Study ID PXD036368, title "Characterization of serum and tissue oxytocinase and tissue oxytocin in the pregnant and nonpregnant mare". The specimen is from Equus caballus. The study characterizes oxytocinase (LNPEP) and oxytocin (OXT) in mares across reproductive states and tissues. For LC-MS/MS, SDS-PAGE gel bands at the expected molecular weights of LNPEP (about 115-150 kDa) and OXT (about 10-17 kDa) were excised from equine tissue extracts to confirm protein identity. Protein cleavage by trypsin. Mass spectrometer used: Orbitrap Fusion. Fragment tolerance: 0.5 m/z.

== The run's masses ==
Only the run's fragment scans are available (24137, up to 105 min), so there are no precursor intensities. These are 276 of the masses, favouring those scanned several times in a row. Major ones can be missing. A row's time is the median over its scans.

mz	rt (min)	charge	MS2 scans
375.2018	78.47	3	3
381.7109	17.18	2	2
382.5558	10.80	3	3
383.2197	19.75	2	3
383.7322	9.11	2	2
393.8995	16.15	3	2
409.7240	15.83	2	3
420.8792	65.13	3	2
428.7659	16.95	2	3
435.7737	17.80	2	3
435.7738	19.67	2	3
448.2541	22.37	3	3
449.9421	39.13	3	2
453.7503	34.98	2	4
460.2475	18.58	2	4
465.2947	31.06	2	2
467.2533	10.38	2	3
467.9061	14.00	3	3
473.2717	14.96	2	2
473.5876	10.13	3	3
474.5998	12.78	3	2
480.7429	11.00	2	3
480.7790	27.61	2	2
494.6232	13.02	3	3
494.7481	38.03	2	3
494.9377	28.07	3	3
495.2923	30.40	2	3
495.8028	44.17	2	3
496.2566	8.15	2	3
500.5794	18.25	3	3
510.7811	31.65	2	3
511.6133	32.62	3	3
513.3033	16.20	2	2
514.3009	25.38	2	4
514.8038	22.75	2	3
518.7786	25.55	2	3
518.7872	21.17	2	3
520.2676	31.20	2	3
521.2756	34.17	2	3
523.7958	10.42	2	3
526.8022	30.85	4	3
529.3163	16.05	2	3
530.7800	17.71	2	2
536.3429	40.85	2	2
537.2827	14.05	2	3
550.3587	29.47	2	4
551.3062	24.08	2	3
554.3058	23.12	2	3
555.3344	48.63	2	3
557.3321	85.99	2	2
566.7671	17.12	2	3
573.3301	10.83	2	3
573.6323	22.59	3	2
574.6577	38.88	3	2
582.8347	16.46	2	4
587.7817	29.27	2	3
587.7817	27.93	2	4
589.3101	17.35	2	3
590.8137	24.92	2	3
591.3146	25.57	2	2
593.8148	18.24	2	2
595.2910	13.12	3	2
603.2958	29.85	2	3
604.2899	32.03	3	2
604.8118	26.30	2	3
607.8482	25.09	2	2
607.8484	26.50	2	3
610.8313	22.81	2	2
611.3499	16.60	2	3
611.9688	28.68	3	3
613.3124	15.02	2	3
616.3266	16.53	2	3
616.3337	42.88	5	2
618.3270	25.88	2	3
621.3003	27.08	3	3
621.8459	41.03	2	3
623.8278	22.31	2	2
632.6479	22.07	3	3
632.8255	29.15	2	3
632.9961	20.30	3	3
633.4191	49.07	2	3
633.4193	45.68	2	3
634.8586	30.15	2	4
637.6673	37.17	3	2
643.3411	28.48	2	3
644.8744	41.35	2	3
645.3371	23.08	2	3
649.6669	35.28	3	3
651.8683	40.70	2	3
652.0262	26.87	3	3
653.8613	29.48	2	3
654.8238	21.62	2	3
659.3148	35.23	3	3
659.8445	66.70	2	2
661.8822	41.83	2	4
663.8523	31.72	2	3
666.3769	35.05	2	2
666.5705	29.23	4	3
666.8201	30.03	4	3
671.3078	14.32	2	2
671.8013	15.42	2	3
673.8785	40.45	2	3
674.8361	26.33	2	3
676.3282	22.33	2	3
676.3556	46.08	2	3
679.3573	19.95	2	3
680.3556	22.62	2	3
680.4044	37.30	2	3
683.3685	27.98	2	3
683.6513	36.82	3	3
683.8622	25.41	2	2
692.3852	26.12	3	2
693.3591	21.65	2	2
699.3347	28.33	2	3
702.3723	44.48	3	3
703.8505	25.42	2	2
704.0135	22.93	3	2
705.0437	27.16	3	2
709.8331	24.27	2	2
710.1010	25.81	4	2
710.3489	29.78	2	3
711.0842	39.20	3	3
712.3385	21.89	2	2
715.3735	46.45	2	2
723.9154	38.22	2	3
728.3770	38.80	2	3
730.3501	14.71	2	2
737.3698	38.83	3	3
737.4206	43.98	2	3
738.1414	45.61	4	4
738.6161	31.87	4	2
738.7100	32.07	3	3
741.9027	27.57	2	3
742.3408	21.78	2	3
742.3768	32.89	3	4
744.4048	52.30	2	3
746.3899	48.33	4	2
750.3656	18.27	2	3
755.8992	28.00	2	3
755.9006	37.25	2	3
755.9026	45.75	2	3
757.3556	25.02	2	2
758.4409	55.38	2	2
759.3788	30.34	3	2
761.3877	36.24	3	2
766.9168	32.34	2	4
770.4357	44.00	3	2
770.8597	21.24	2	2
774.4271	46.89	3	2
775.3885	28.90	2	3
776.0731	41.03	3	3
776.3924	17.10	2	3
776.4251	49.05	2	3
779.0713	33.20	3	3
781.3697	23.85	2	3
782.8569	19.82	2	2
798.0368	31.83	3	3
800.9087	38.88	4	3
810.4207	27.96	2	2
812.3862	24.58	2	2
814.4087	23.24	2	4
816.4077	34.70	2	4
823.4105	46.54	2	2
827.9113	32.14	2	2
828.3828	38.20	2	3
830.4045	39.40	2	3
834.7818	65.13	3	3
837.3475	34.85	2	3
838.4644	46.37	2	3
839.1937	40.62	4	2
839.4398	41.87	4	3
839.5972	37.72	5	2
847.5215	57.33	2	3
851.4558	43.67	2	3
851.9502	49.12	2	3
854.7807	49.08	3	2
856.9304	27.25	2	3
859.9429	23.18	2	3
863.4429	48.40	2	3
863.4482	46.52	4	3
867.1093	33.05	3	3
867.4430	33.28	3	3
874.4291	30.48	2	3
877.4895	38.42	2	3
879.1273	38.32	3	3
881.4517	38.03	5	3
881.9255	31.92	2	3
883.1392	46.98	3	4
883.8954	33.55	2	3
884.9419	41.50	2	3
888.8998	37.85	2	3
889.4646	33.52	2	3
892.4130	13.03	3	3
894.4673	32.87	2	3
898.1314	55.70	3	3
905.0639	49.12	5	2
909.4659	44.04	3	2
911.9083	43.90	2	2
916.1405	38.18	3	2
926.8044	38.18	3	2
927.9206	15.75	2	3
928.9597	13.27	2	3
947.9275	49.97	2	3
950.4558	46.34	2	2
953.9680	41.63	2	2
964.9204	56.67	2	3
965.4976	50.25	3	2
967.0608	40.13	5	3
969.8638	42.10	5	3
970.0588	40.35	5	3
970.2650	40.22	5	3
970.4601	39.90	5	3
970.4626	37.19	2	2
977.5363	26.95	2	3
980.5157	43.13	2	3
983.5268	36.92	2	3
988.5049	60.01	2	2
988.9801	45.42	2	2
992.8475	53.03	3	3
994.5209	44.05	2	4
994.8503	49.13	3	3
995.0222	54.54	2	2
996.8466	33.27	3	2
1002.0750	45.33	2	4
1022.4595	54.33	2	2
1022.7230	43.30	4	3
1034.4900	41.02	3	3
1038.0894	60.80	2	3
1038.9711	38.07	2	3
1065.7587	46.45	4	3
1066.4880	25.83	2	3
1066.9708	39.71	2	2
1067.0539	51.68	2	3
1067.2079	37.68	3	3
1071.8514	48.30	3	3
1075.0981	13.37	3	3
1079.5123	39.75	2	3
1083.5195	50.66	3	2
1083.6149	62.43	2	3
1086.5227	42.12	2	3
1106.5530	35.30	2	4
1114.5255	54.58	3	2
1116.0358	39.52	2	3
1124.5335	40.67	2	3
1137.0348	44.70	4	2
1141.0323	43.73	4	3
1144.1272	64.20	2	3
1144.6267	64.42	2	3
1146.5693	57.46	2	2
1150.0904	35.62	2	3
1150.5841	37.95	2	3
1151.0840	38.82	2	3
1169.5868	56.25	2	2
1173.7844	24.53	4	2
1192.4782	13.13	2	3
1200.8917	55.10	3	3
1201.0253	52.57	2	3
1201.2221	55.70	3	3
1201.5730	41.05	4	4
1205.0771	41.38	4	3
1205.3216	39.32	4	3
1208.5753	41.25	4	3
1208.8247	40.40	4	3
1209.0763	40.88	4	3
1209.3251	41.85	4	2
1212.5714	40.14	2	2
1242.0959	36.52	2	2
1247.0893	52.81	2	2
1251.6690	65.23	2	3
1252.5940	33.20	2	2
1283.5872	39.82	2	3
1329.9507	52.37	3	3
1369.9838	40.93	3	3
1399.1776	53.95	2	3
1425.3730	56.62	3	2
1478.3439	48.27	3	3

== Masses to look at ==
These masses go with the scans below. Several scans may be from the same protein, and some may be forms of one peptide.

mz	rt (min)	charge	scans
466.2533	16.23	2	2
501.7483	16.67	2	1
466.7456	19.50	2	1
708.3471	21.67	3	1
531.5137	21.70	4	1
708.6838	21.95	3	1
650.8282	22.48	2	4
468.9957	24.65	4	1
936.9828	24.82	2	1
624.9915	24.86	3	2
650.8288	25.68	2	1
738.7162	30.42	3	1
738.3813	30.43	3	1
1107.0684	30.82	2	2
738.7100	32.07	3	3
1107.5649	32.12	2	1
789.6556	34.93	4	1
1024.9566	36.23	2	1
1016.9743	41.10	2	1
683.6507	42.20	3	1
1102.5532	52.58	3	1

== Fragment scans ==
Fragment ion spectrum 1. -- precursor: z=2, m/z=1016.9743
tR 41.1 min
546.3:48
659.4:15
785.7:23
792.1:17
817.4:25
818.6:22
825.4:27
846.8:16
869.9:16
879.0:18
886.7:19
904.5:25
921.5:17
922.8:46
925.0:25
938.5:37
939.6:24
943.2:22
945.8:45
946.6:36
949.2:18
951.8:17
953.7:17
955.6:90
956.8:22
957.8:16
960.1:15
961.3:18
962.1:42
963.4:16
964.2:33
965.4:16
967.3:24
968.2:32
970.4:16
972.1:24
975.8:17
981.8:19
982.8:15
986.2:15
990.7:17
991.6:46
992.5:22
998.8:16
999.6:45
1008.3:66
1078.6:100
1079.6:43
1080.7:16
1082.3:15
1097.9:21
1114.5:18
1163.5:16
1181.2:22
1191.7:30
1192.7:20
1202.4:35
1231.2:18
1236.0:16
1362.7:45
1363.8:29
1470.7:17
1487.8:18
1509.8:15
Explained peaks: y5 (546.3), y6 (659.4), y8 (817.4), b7-NH3 (825.4), y17++ (869.9), y9 (904.5), b8-NH3 (938.5), b8-NH3 iso1 (939.6), b8 (955.6), b8 iso1 (956.8), y10 (991.6), y10 iso1 (992.5), precursor-H2O++ (1008.3), y11 (1078.6), y11 iso1 (1079.6), y12 (1191.7), y12 iso1 (1192.7), y14 (1362.7), y14 iso1 (1363.8), b14-NH3 (1470.7), b14 (1487.8), y15 (1509.8)
Best match: FFDNFGNLSSSSAIMGNPK (confidence 99%)

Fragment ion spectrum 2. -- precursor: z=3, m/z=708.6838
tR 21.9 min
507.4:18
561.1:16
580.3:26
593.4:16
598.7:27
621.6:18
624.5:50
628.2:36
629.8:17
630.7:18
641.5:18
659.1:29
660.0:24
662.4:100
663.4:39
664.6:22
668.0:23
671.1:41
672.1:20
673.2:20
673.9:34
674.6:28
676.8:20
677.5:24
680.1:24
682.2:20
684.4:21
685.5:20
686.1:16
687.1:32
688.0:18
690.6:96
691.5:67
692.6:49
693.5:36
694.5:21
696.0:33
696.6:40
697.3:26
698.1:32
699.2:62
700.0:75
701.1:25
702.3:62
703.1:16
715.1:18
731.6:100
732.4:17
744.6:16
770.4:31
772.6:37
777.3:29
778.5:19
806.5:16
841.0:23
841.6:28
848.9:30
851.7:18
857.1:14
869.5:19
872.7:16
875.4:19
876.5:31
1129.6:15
Explained peaks: y8++ (507.4), b5 (580.3), b10++ (624.5), y10++ (628.2), y5 (662.4), y5 iso1 (663.4), b11++ (673.9), precursor-H2O+++ (702.3), b12++ (731.6), y12++ (772.6), y6 (777.3), y6 iso1 (778.5), y13++ (841.0), b7 (869.5), y7 (876.5)
Best match: LSELHC(+57.02)EKLHVDPENFR as its M+1 isotope (confidence 99%)

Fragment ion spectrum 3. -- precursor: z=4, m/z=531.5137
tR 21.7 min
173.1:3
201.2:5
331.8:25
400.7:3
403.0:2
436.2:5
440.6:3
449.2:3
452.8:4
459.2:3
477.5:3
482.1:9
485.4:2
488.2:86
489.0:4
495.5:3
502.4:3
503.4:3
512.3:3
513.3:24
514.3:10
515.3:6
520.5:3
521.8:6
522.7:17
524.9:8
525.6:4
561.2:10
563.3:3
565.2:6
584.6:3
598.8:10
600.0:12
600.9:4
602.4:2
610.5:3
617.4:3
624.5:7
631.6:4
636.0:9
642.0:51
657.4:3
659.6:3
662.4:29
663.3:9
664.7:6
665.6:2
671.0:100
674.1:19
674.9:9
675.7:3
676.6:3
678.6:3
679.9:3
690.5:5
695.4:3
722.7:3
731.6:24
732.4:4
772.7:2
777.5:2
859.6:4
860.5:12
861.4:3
Explained peaks: a2 (173.1), b2 (201.2), y5++ (331.8), y3 (436.2), b12+++ (488.2), y13+++ (561.2), y4 (565.2), y14+++ (598.8), y15+++ (642.0), y5 (662.4), y5 iso1 (663.3), y16+++ (671.0), b11++ (674.1), b12++ (731.6), y6 (777.5)
Best match: LSELHC(+57.02)EKLHVDPENFR (confidence 99%)

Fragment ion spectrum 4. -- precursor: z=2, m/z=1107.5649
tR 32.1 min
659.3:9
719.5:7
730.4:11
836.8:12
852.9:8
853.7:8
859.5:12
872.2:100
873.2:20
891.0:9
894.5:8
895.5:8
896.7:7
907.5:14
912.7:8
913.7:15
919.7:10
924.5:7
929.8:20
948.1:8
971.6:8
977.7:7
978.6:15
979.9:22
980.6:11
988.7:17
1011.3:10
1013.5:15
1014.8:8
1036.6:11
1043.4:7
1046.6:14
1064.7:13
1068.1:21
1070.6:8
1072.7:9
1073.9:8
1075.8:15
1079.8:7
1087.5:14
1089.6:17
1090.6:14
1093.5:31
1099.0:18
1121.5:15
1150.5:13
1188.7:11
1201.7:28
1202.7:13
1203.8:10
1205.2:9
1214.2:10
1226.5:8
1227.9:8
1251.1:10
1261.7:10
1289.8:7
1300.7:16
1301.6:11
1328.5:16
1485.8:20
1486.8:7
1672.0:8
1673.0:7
Explained peaks: y7 (659.3), y8 (730.4), y9 (859.5), y17++ (872.2), y18++ (929.8), b10 (1013.5), y20++ (1036.6), y11 (1087.5), y12 (1201.7), y12 iso1 (1202.7), b12 (1226.5), y13 (1300.7), y13 iso1 (1301.6), y15 (1485.8), y15 iso1 (1486.8), y16 (1672.0), y16 iso1 (1673.0)
Best match: AAITN(+0.98)AWGKVNVEEAGGEALGR (confidence 80%); else AAITNAWGKVN(+0.98)VEEAGGEALGR (confidence 10%)
Positional isomers that this scan does not fully resolve.

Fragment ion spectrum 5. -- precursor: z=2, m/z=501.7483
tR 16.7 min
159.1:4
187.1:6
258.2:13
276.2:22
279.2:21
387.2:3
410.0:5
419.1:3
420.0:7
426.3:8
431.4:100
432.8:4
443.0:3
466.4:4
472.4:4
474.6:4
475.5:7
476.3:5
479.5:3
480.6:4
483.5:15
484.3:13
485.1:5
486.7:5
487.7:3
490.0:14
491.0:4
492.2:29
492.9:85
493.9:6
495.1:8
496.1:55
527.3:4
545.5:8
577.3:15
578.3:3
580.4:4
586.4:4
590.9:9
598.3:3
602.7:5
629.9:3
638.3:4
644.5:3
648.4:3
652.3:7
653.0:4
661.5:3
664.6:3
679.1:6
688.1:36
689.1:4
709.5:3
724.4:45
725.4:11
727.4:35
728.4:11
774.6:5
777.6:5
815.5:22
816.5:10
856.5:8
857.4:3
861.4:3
Explained peaks: y2-H2O (258.2), y2 (276.2), b2 (279.2), y3-H2O (387.2), b3 (426.3), y7++ (431.4), y4 (476.3), precursor-H2O++ (492.9), b4 (527.3), y5 (577.3), y5 iso1 (578.3), b5-H2O (580.4), b5 (598.3), y6 (724.4), y6 iso1 (725.4), b6 (727.4), b6 iso1 (728.4), b7 (856.5), b7 iso1 (857.4), y7 (861.4)
Best match: (+42.01)-VHFTAEEK (confidence 99%)

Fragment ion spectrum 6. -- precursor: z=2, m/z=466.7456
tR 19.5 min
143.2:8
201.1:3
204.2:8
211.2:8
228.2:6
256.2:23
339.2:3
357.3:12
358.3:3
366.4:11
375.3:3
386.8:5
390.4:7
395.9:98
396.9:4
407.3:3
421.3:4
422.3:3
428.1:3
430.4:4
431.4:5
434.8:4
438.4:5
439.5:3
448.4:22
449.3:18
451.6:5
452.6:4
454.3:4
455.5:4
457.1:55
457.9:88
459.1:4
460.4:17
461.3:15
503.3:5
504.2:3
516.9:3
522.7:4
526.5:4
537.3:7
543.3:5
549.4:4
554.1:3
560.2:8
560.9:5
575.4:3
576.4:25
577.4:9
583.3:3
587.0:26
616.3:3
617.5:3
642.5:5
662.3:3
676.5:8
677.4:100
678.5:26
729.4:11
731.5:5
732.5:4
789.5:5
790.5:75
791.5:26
Explained peaks: b2 (143.2), y2 (204.2), a3 (228.2), b3 (256.2), b4 (357.3), b4 iso1 (358.3), y3 (390.4), y7++ (395.9), b5-H2O (454.3), precursor-H2O++ (457.9), y4 (461.3), b6 (543.3), y5 (576.4), y5 iso1 (577.4), y6 (677.4), y6 iso1 (678.5), b7 (729.4), y7 (790.5), y7 iso1 (791.5)
Best match: AAITN(+0.98)AWGK (confidence 99%)

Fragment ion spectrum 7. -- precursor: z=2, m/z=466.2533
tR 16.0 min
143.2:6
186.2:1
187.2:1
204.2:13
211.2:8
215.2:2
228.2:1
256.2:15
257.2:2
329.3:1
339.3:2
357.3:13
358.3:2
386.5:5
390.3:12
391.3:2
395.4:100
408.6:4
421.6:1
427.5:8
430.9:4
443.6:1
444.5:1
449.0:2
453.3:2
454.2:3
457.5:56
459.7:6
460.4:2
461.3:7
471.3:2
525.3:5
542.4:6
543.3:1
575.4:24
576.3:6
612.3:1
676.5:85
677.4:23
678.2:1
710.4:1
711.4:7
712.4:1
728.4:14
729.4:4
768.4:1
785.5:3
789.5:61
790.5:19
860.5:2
Compared with scan 6, the neutral mass is about 0.98 Da lighter. The peaks in common include that scan's b2, b3, b4, y2, y3, y4 and y7++.
Explained peaks: b2 (143.2), y2 (204.2), b3 (256.2), b4 (357.3), b4 iso1 (358.3), y3 (390.3), y3 iso1 (391.3), y7++ (395.4), y8++ (430.9), b5-H2O (453.3), b5-NH3 (454.2), precursor-H2O++ (457.5), y4 (461.3), b5 (471.3), b6-NH3 (525.3), b6 (542.4), b6 iso1 (543.3), y5 (575.4), y5 iso1 (576.3), y6 (676.5), y6 iso1 (677.4), b7-NH3 (711.4), b7-NH3 iso1 (712.4), b7 (728.4), b7 iso1 (729.4), b8 (785.5), y7 (789.5), y7 iso1 (790.5), y8 (860.5)
Best match: AAITNAWGK (confidence 99%)

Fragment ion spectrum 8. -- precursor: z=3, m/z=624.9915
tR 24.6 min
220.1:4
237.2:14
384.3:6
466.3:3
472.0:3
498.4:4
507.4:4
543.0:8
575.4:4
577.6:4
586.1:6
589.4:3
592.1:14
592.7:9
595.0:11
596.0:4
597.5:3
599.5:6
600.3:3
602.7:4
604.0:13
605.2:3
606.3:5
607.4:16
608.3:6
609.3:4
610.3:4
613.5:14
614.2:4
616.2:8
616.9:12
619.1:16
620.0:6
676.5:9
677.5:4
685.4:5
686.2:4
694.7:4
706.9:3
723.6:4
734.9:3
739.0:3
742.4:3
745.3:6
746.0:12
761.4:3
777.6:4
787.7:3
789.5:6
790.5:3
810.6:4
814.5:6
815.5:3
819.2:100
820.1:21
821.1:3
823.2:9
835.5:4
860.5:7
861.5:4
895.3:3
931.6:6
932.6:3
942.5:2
Against scan 7, the neutral mass is about 941.46 Da heavier. Shared peaks include that scan's y5, y6, y7 and y8.
Explained peaks: b2 (237.2), b3 (384.3), b9++ (507.4), b10++ (543.0), y5 (575.4), y16+++ (592.1), y11++ (595.0), b11++ (599.5), precursor-H2O+++ (619.1), y6 (676.5), y6 iso1 (677.5), b6 (685.4), b13++ (706.9), y7 (789.5), y7 iso1 (790.5), b7 (814.5), b7 iso1 (815.5), y15++ (819.2), b15++ (835.5), y8 (860.5), y8 iso1 (861.5), y9 (931.6), y9 iso1 (932.6), b8 (942.5)
Best match: VHFTAEEKAAITNAWGK (confidence 99%)

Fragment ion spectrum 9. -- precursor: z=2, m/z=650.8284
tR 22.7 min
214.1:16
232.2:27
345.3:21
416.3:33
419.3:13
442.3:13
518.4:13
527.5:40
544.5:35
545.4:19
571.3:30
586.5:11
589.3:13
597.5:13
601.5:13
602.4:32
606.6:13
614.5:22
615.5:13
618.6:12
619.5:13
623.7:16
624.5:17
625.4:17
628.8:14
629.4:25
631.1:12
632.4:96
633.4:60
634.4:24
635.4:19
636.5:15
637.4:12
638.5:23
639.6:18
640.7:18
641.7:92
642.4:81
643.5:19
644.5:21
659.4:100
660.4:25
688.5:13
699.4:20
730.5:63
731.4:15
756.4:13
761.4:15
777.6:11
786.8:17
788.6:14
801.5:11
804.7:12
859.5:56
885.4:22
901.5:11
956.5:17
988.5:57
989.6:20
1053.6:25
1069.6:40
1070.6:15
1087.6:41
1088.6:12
Explained peaks: b2 (214.1), y2 (232.2), y3 (345.3), y4 (416.3), b4 (442.3), y11++ (544.5), y5 (545.4), b5 (571.3), y12++ (601.5), y6 (602.4), b6-NH3 (625.4), precursor-H2O++ (641.7), y7 (659.4), y7 iso1 (660.4), b7 (699.4), y8 (730.5), y8 iso1 (731.4), b8 (756.4), y9 (859.5), b9 (885.4), b10 (956.5), y10 (988.5), y10 iso1 (989.6), b11 (1069.6), y11 (1087.6), y11 iso1 (1088.6)
Best match: VNVEEAGGEALGR (confidence 99%)

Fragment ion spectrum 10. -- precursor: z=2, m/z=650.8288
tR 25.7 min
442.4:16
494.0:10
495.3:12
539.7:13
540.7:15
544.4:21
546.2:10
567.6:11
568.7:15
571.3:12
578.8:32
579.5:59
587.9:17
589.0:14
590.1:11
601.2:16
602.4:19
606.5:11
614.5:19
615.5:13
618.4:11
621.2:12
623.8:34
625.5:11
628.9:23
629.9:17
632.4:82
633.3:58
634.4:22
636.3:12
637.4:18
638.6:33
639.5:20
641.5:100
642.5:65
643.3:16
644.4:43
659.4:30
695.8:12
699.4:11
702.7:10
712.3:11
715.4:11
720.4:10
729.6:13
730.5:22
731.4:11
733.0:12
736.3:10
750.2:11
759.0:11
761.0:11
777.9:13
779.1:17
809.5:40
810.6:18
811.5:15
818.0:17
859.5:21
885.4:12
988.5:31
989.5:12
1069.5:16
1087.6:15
Same precursor as scan 9, but 3 min later. Recurring here: that scan's b11, y6, y7, y8, y9, y10, y11 and y11++.
Explained peaks: b4 (442.4), y11++ (544.4), b5 (571.3), y6 (602.4), y7 (659.4), b7 (699.4), y8 (730.5), y8 iso1 (731.4), y9 (859.5), b9 (885.4), y10 (988.5), y10 iso1 (989.5), b11 (1069.5), y11 (1087.6)
Best match: VNVEEAGGEALGR (confidence 99%)

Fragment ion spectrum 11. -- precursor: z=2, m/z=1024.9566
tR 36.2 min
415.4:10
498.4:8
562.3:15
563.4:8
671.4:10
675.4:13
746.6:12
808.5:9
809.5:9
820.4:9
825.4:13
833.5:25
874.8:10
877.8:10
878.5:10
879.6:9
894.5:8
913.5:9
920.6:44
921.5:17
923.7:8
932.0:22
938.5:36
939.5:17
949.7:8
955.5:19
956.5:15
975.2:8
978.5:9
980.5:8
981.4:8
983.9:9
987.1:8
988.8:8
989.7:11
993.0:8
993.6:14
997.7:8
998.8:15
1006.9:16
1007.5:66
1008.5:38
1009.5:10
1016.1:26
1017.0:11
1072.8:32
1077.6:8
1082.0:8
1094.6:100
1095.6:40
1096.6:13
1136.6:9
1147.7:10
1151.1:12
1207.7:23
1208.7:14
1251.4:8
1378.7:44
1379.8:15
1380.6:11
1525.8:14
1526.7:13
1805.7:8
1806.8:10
Explained peaks: y4 (415.4), y5 (562.3), b5 (671.4), y6 (675.4), y7 (746.6), b7-NH3 (825.4), y8 (833.5), y9 (920.6), y9 iso1 (921.5), b8-NH3 (938.5), b8-NH3 iso1 (939.5), b8 (955.5), b8 iso1 (956.5), y10 (1007.5), y10 iso1 (1008.5), precursor-H2O++ (1016.1), y11-NH3 (1077.6), y11 (1094.6), y11 iso1 (1095.6), y12 (1207.7), y12 iso1 (1208.7), y14 (1378.7), y14 iso1 (1379.8), y15 (1525.8), y15 iso1 (1526.7), b17 (1805.7), b17 iso1 (1806.8)
Best match: FFDNFGNLSSSSAIM(+15.99)GNPQ (confidence 99%)

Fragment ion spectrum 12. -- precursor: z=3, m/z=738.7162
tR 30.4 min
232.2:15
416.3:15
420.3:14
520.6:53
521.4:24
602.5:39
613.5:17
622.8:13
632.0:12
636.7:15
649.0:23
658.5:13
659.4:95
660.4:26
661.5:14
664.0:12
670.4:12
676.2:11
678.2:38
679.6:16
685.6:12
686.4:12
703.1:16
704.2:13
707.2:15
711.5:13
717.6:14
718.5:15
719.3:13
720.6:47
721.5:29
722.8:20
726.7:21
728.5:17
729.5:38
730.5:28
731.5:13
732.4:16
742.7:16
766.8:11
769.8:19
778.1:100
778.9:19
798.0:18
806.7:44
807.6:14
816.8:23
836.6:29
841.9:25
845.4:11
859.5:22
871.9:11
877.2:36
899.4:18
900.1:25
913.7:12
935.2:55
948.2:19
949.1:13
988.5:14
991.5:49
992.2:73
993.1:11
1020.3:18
Explained peaks: y2 (232.2), y4 (416.3), y6 (602.5), b12++ (613.5), y7 (659.4), y7 iso1 (660.4), b13++ (678.2), b7 (728.5), b14++ (742.7), b15++ (778.1), b16++ (806.7), y16++ (836.6), y9 (859.5), b18++ (899.4), b9 (913.7), b19++ (935.2), y10 (988.5), b20++ (991.5), b21++ (1020.3)
Best match: AAITNAWGKVNVEEAGGEALGR as its M+1 isotope (confidence 99%)

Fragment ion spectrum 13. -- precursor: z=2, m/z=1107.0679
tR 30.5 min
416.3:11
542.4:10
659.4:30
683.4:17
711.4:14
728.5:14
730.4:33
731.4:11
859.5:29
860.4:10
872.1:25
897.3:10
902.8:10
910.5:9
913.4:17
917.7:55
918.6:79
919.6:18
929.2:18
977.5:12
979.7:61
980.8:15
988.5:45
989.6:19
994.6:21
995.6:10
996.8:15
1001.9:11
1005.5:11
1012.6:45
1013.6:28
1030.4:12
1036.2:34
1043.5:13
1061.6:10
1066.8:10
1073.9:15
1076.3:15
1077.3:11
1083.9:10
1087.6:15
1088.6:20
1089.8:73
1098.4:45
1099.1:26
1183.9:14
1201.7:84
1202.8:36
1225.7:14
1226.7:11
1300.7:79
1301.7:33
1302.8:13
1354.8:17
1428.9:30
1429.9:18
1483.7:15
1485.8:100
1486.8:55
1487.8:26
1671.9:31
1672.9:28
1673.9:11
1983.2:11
Compared with scan 10, the neutral mass is about 912.48 Da heavier. The peaks in common include scan 10's y7, y8, y9, y10 and y11. Moved by the same mass: that scan's b4 to 1354.8 (b13 here), b5 to 1483.7 (b14 here).
Explained peaks: y4 (416.3), b6 (542.4), y7 (659.4), b7-NH3 (711.4), b7 (728.5), y8 (730.4), y8 iso1 (731.4), y9 (859.5), y9 iso1 (860.4), y17++ (872.1), b9 (913.4), y18++ (929.2), y19++ (979.7), y10 (988.5), y10 iso1 (989.6), b10-H2O (994.6), b10 (1012.6), b10 iso1 (1013.6), y20++ (1036.2), y11 (1087.6), precursor-H2O++ (1098.4), y12 (1201.7), y12 iso1 (1202.8), b12 (1225.7), b12 iso1 (1226.7), y13 (1300.7), y13 iso1 (1301.7), b13 (1354.8), y14 (1428.9), y14 iso1 (1429.9), b14 (1483.7), y15 (1485.8), y15 iso1 (1486.8), y16 (1671.9), y16 iso1 (1672.9)
Best match: AAITNAWGKVNVEEAGGEALGR (confidence 99%)

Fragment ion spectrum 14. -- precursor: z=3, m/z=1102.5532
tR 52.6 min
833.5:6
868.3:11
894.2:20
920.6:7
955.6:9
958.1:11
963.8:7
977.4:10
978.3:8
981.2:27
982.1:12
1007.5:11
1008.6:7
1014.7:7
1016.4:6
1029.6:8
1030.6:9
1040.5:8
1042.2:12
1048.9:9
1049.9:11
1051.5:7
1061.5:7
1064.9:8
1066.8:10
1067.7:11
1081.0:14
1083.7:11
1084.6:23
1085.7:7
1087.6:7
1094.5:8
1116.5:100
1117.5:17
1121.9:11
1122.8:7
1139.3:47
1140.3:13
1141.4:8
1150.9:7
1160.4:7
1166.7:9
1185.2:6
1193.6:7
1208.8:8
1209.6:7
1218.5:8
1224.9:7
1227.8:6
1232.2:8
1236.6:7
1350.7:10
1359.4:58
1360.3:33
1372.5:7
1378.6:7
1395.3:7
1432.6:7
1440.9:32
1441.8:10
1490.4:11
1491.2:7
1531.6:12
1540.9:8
Explained peaks: y9 (920.6), y10 (1007.5), y10 iso1 (1008.6), b17-H2O++ (1040.5), b17++ (1049.9), y28+++ (1064.9), y11 (1094.5), y22-H2O++ (1208.8), b21++ (1236.6), y24++ (1359.4), y14 (1378.6), y25++ (1440.9), y26++ (1490.4), b27++ (1531.6)
Best match: LLVVYPWTQRFFDNFGNLSSSSAIM(+15.99)GNPK as its M+1 isotope (confidence 75%); else LLVVYPWTQRFFDNFGNLSSSSAIMGNP(+15.99)K as its M+1 isotope (confidence 10%); else none of these (confidence 15%)
Positional isomers that this scan does not fully resolve.

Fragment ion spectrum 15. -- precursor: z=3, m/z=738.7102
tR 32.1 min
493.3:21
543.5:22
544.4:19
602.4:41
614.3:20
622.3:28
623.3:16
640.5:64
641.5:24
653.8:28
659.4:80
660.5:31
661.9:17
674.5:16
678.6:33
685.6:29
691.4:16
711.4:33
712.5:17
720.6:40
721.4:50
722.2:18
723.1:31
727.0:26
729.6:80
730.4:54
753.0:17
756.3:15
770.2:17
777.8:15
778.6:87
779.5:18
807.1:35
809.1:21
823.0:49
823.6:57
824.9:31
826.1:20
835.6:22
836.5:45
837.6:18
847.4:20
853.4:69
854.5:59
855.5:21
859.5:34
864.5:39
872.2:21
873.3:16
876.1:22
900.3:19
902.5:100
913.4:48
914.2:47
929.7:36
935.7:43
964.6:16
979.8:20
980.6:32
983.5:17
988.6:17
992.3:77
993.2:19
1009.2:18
Relative to scan 13, this peptide measures about 0.99 Da heavier. Recurring here: that scan's y7, y8, y9, y10 and y17++.
Explained peaks: y6 (602.4), y7 (659.4), y7 iso1 (660.5), b13++ (678.6), y8 (730.4), b15++ (778.6), b16++ (807.1), b17++ (835.6), y16++ (836.5), y9 (859.5), y17++ (872.2), b18++ (900.3), y18++ (929.7), b19++ (935.7), y10 (988.6), b20++ (992.3)
Best match: AAITN(+0.98)AWGKVNVEEAGGEALGR (confidence 65%); else AAITNAWGKVN(+0.98)VEEAGGEALGR (confidence 30%)
Positional isomers that this scan does not fully resolve.

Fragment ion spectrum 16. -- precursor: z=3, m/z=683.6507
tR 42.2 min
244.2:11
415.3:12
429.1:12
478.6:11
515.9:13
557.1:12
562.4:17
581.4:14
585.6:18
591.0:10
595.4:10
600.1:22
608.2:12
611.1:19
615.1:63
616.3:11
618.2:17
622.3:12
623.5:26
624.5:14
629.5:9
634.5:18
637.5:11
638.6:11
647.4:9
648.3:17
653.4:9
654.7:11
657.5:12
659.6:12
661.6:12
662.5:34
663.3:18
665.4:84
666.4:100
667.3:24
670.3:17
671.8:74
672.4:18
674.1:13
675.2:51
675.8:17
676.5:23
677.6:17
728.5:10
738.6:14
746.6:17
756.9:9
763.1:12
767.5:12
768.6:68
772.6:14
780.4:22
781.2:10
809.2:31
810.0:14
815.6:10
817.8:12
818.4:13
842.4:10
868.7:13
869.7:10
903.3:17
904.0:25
Explained peaks: y2 (244.2), y4 (415.3), y5 (562.4), y6-H2O (657.5), y13++ (661.6), y6 (675.2), b6 or y7-H2O (728.5), y7 (746.6), b15-H2O++ (809.2), b7 (842.4)
Best match: FFDNFGNLSSSSAIM(+15.99)GNPK (confidence 99%)

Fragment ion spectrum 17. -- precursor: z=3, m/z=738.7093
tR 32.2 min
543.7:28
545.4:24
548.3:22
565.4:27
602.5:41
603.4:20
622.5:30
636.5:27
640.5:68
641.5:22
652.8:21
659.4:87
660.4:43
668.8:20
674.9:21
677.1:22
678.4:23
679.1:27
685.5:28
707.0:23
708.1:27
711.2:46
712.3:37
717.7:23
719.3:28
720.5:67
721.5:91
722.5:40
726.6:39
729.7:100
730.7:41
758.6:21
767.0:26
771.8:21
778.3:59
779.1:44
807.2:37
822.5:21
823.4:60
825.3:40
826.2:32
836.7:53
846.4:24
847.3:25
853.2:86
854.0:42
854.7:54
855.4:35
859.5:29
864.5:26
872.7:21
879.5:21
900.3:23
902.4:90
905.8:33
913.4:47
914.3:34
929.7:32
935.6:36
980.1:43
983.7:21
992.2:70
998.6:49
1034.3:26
Compared with scan 13, this peptide measures about 0.98 Da heavier. Shared peaks include that scan's y7, y9 and y19++.
Explained peaks: y5 (545.4), y6 (602.5), y6 iso1 (603.4), y7 (659.4), y7 iso1 (660.4), b13++ (678.4), b16++ (807.2), y9 (859.5), y17++ (872.7), b18++ (900.3), y18++ (929.7), b19++ (935.6), y19++ (980.1), b20++ (992.2)
Best match: AAITNAWGKVN(+0.98)VEEAGGEALGR (confidence 80%); else AAITN(+0.98)AWGKVNVEEAGGEALGR (confidence 10%)
Positional isomers that this scan does not fully resolve.

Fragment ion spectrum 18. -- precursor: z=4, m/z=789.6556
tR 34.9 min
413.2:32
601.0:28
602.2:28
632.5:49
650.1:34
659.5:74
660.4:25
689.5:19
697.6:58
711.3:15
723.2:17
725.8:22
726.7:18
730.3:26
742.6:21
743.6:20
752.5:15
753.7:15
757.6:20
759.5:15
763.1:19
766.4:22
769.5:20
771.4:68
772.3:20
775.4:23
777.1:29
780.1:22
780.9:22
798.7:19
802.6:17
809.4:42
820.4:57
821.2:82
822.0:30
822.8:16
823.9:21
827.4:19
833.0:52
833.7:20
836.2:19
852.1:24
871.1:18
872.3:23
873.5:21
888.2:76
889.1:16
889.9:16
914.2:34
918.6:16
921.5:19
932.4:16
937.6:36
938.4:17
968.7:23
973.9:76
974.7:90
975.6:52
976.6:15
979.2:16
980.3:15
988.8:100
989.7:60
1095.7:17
Explained peaks: b12++ (650.1), y7 (659.5), y7 iso1 (660.4), y8 (730.3), b14++ (742.6), b22+++ (809.4), b23+++ (833.0), y17++ (872.3), b26+++ (914.2), b27+++ (937.6), y28+++ (973.9)
Best match: VHFTAEEKAAITNAWGKVNVEEAGGEALGR as its M+1 isotope (confidence 98%)

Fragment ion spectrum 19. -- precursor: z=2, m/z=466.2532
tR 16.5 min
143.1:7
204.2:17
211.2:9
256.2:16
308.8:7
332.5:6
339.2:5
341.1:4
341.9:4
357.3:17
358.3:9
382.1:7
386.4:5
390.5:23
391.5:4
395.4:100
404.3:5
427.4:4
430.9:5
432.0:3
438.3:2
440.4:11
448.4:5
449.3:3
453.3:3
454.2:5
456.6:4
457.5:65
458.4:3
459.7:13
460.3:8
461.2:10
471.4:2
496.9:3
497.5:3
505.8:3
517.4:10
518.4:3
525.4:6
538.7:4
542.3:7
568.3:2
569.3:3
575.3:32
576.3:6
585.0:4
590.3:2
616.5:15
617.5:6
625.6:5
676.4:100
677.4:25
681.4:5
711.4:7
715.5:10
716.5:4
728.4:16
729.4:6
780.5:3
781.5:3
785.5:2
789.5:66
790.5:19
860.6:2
The same precursor as scan 7. Recurring here: that scan's b7, b8, y2, y4, y5, y6, y7 and y7++.
Explained peaks: b2 (143.1), y2 (204.2), b3 (256.2), b4-H2O (339.2), b4 (357.3), y7++ (395.4), b5-H2O (453.3), b5-NH3 (454.2), precursor-H2O++ (457.5), y4 (461.2), b5 (471.4), b6-NH3 (525.4), b6 (542.3), y5 (575.3), y5 iso1 (576.3), y6 (676.4), y6 iso1 (677.4), b7-NH3 (711.4), b7 (728.4), b7 iso1 (729.4), b8 (785.5), y7 (789.5), y7 iso1 (790.5)
Best match: AAITNAWGK (confidence 99%)

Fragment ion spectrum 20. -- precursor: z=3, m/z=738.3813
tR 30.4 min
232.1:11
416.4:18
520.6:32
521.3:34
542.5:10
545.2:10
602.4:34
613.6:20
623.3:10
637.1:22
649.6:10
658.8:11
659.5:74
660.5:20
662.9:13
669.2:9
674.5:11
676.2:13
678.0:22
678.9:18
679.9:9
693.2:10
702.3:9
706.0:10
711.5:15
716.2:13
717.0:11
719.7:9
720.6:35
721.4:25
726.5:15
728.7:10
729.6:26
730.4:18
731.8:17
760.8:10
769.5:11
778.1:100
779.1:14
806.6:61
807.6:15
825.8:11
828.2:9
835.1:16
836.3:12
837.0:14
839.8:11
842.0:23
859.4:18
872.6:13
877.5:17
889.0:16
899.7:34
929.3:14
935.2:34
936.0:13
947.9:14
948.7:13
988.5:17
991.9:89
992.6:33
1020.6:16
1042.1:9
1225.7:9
Same neutral mass as scan 13, at another charge and at about the same time. Shared peaks include that scan's b6, b12, y4, y7, y8, y9, y10 and y18++.
Explained peaks: y2 (232.1), y4 (416.4), b6 (542.5), y5 (545.2), y6 (602.4), b12++ (613.6), y7 (659.5), y7 iso1 (660.5), b13-H2O++ (669.2), b13++ (678.0), y8 (730.4), b15++ (778.1), b16++ (806.6), b17++ (835.1), y9 (859.4), b18++ (899.7), y18++ (929.3), b19++ (935.2), y10 (988.5), b20++ (991.9), b12 (1225.7)
Best match: AAITNAWGKVNVEEAGGEALGR (confidence 99%)

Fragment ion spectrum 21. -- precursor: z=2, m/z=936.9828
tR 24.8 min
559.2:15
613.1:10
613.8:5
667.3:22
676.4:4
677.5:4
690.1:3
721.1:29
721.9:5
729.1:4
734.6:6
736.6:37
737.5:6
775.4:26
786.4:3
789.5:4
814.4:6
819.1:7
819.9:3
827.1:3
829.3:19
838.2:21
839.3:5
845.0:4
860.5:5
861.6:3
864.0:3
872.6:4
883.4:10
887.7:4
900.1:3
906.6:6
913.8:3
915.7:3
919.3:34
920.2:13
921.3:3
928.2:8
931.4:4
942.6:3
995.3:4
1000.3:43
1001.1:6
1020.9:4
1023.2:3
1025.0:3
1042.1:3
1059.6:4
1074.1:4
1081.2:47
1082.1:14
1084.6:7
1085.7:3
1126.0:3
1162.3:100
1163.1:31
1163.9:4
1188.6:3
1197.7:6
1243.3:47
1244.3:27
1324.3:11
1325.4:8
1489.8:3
The same neutral mass as scan 8, in a different charge state and at about the same time. Shared peaks include scan 8's b7, b8, y6, y7, y8, y9 and y15++.
Explained peaks: b6-H2O (667.3), y6 (676.4), y14-H2O++ (736.6), a7 (786.4), y7 (789.5), b7 (814.4), y15++ (819.1), y8 (860.5), y8 iso1 (861.6), y16++ (887.7), y9 (931.4), b8 (942.6), y10 (1059.6), b10 (1084.6), b10 iso1 (1085.7), y11 (1188.6), b11 (1197.7), y14 (1489.8)
Best match: VHFTAEEKAAITNAWGK (confidence 90%)

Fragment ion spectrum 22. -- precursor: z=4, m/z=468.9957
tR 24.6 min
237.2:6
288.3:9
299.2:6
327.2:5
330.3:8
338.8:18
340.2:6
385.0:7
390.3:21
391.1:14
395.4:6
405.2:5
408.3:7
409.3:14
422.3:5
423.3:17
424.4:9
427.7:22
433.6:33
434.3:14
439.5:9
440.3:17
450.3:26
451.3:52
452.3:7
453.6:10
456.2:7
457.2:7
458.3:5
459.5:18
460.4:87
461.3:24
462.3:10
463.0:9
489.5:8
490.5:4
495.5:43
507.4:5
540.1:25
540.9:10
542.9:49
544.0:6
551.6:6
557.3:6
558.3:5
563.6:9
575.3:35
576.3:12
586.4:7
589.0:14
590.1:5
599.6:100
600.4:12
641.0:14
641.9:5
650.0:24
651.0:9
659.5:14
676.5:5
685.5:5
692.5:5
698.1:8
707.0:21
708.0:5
The same neutral mass as scan 8, in a different charge state and at about the same time. Shared peaks include that scan's b2, b6, b9++, b10++, b11++, b13++, y5 and y6.
Explained peaks: b2 (237.2), y5++ (288.3), y6++ or b9+++ (338.8), y3 (390.3), b12+++ (433.6), b14+++ (495.5), b9++ (507.4), b10++ (542.9), y5 (575.3), y5 iso1 (576.3), b11++ (599.6), b12-H2O++ (641.0), b12++ (650.0), y12++ or y6-NH3 (659.5), y6 (676.5), b6 (685.5), b13++ (707.0)
Best match: VHFTAEEKAAITNAWGK (confidence 99%)

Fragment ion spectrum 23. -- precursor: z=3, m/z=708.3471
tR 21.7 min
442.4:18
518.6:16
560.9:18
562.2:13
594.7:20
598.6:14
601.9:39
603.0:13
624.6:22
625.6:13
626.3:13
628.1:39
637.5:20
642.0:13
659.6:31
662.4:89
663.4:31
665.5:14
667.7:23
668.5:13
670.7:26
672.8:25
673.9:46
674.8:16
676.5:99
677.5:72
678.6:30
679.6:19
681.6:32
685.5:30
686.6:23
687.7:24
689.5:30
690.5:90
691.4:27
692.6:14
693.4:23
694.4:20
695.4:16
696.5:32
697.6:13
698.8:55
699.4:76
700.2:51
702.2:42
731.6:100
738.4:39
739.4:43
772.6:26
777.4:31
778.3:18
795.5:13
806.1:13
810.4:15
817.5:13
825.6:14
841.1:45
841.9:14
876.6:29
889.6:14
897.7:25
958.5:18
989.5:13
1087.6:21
The same neutral mass as scan 3, at another charge and at about the same time. Shared peaks include that scan's b11++, b12++, y5 and y6.
Explained peaks: b10++ (624.6), y10++ (628.1), y5 (662.4), y5 iso1 (663.4), b11++ (673.9), b12++ (731.6), y12++ (772.6), y6 (777.4), y6 iso1 (778.3), y13++ (841.1), y7 (876.6), y14++ (897.7)
Best match: LSELHC(+57.02)EKLHVDPENFR (confidence 95%)

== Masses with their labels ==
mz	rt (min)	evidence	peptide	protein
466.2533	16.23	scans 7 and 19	AAITNAWGK	Globin B1 (F6RF57)
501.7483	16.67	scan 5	(+42.01)-VHFTAEEK	Globin B1 (F6RF57)
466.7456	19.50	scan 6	AAITN(+0.98)AWGK	Globin B1 (F6RF57)
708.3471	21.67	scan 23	LSELHC(+57.02)EKLHVDPENFR	a variant or close relative of Globin B1 (F6RF57)
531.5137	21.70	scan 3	LSELHC(+57.02)EKLHVDPENFR	a variant or close relative of Globin B1 (F6RF57)
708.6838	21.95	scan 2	LSELHC(+57.02)EKLHVDPENFR as its M+1 isotope	a variant or close relative of Globin B1 (F6RF57)
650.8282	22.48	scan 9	VNVEEAGGEALGR	Globin B1 (F6RF57)
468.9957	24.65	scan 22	VHFTAEEKAAITNAWGK	Globin B1 (F6RF57)
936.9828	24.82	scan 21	VHFTAEEKAAITNAWGK	Globin B1 (F6RF57)
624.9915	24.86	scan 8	VHFTAEEKAAITNAWGK	Globin B1 (F6RF57)
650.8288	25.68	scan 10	VNVEEAGGEALGR	Globin B1 (F6RF57)
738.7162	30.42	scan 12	AAITNAWGKVNVEEAGGEALGR as its M+1 isotope	Globin B1 (F6RF57)
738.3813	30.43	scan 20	AAITNAWGKVNVEEAGGEALGR	Globin B1 (F6RF57)
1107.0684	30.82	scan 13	AAITNAWGKVNVEEAGGEALGR	Globin B1 (F6RF57)
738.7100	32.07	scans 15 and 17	AAITNAWGKVN(+0.98)VEEAGGEALGR (site uncertain)	Globin B1 (F6RF57)
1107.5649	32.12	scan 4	AAITN(+0.98)AWGKVNVEEAGGEALGR (site uncertain)	Globin B1 (F6RF57)
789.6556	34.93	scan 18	VHFTAEEKAAITNAWGKVNVEEAGGEALGR as its M+1 isotope	Globin B1 (F6RF57)
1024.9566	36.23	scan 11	FFDNFGNLSSSSAIM(+15.99)GNPQ	a variant or close relative of Globin B1 (F6RF57)
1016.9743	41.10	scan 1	FFDNFGNLSSSSAIMGNPK	Globin B1 (F6RF57)
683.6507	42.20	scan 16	FFDNFGNLSSSSAIM(+15.99)GNPK	Globin B1 (F6RF57)
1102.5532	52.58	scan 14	LLVVYPWTQRFFDNFGNLSSSSAIM(+15.99)GNPK as its M+1 isotope (site uncertain)	Globin B1 (F6RF57)

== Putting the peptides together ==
- Scans 1, 2, 3, 4, 5, 6, 7, 8, 9, 10, 11, 12, 13, 14, 15, 16, 17, 18, 19, 20, 21, 22 and 23: 10 peptides of Globin B1 (LOC100068926, F6RF57) or of its close relatives.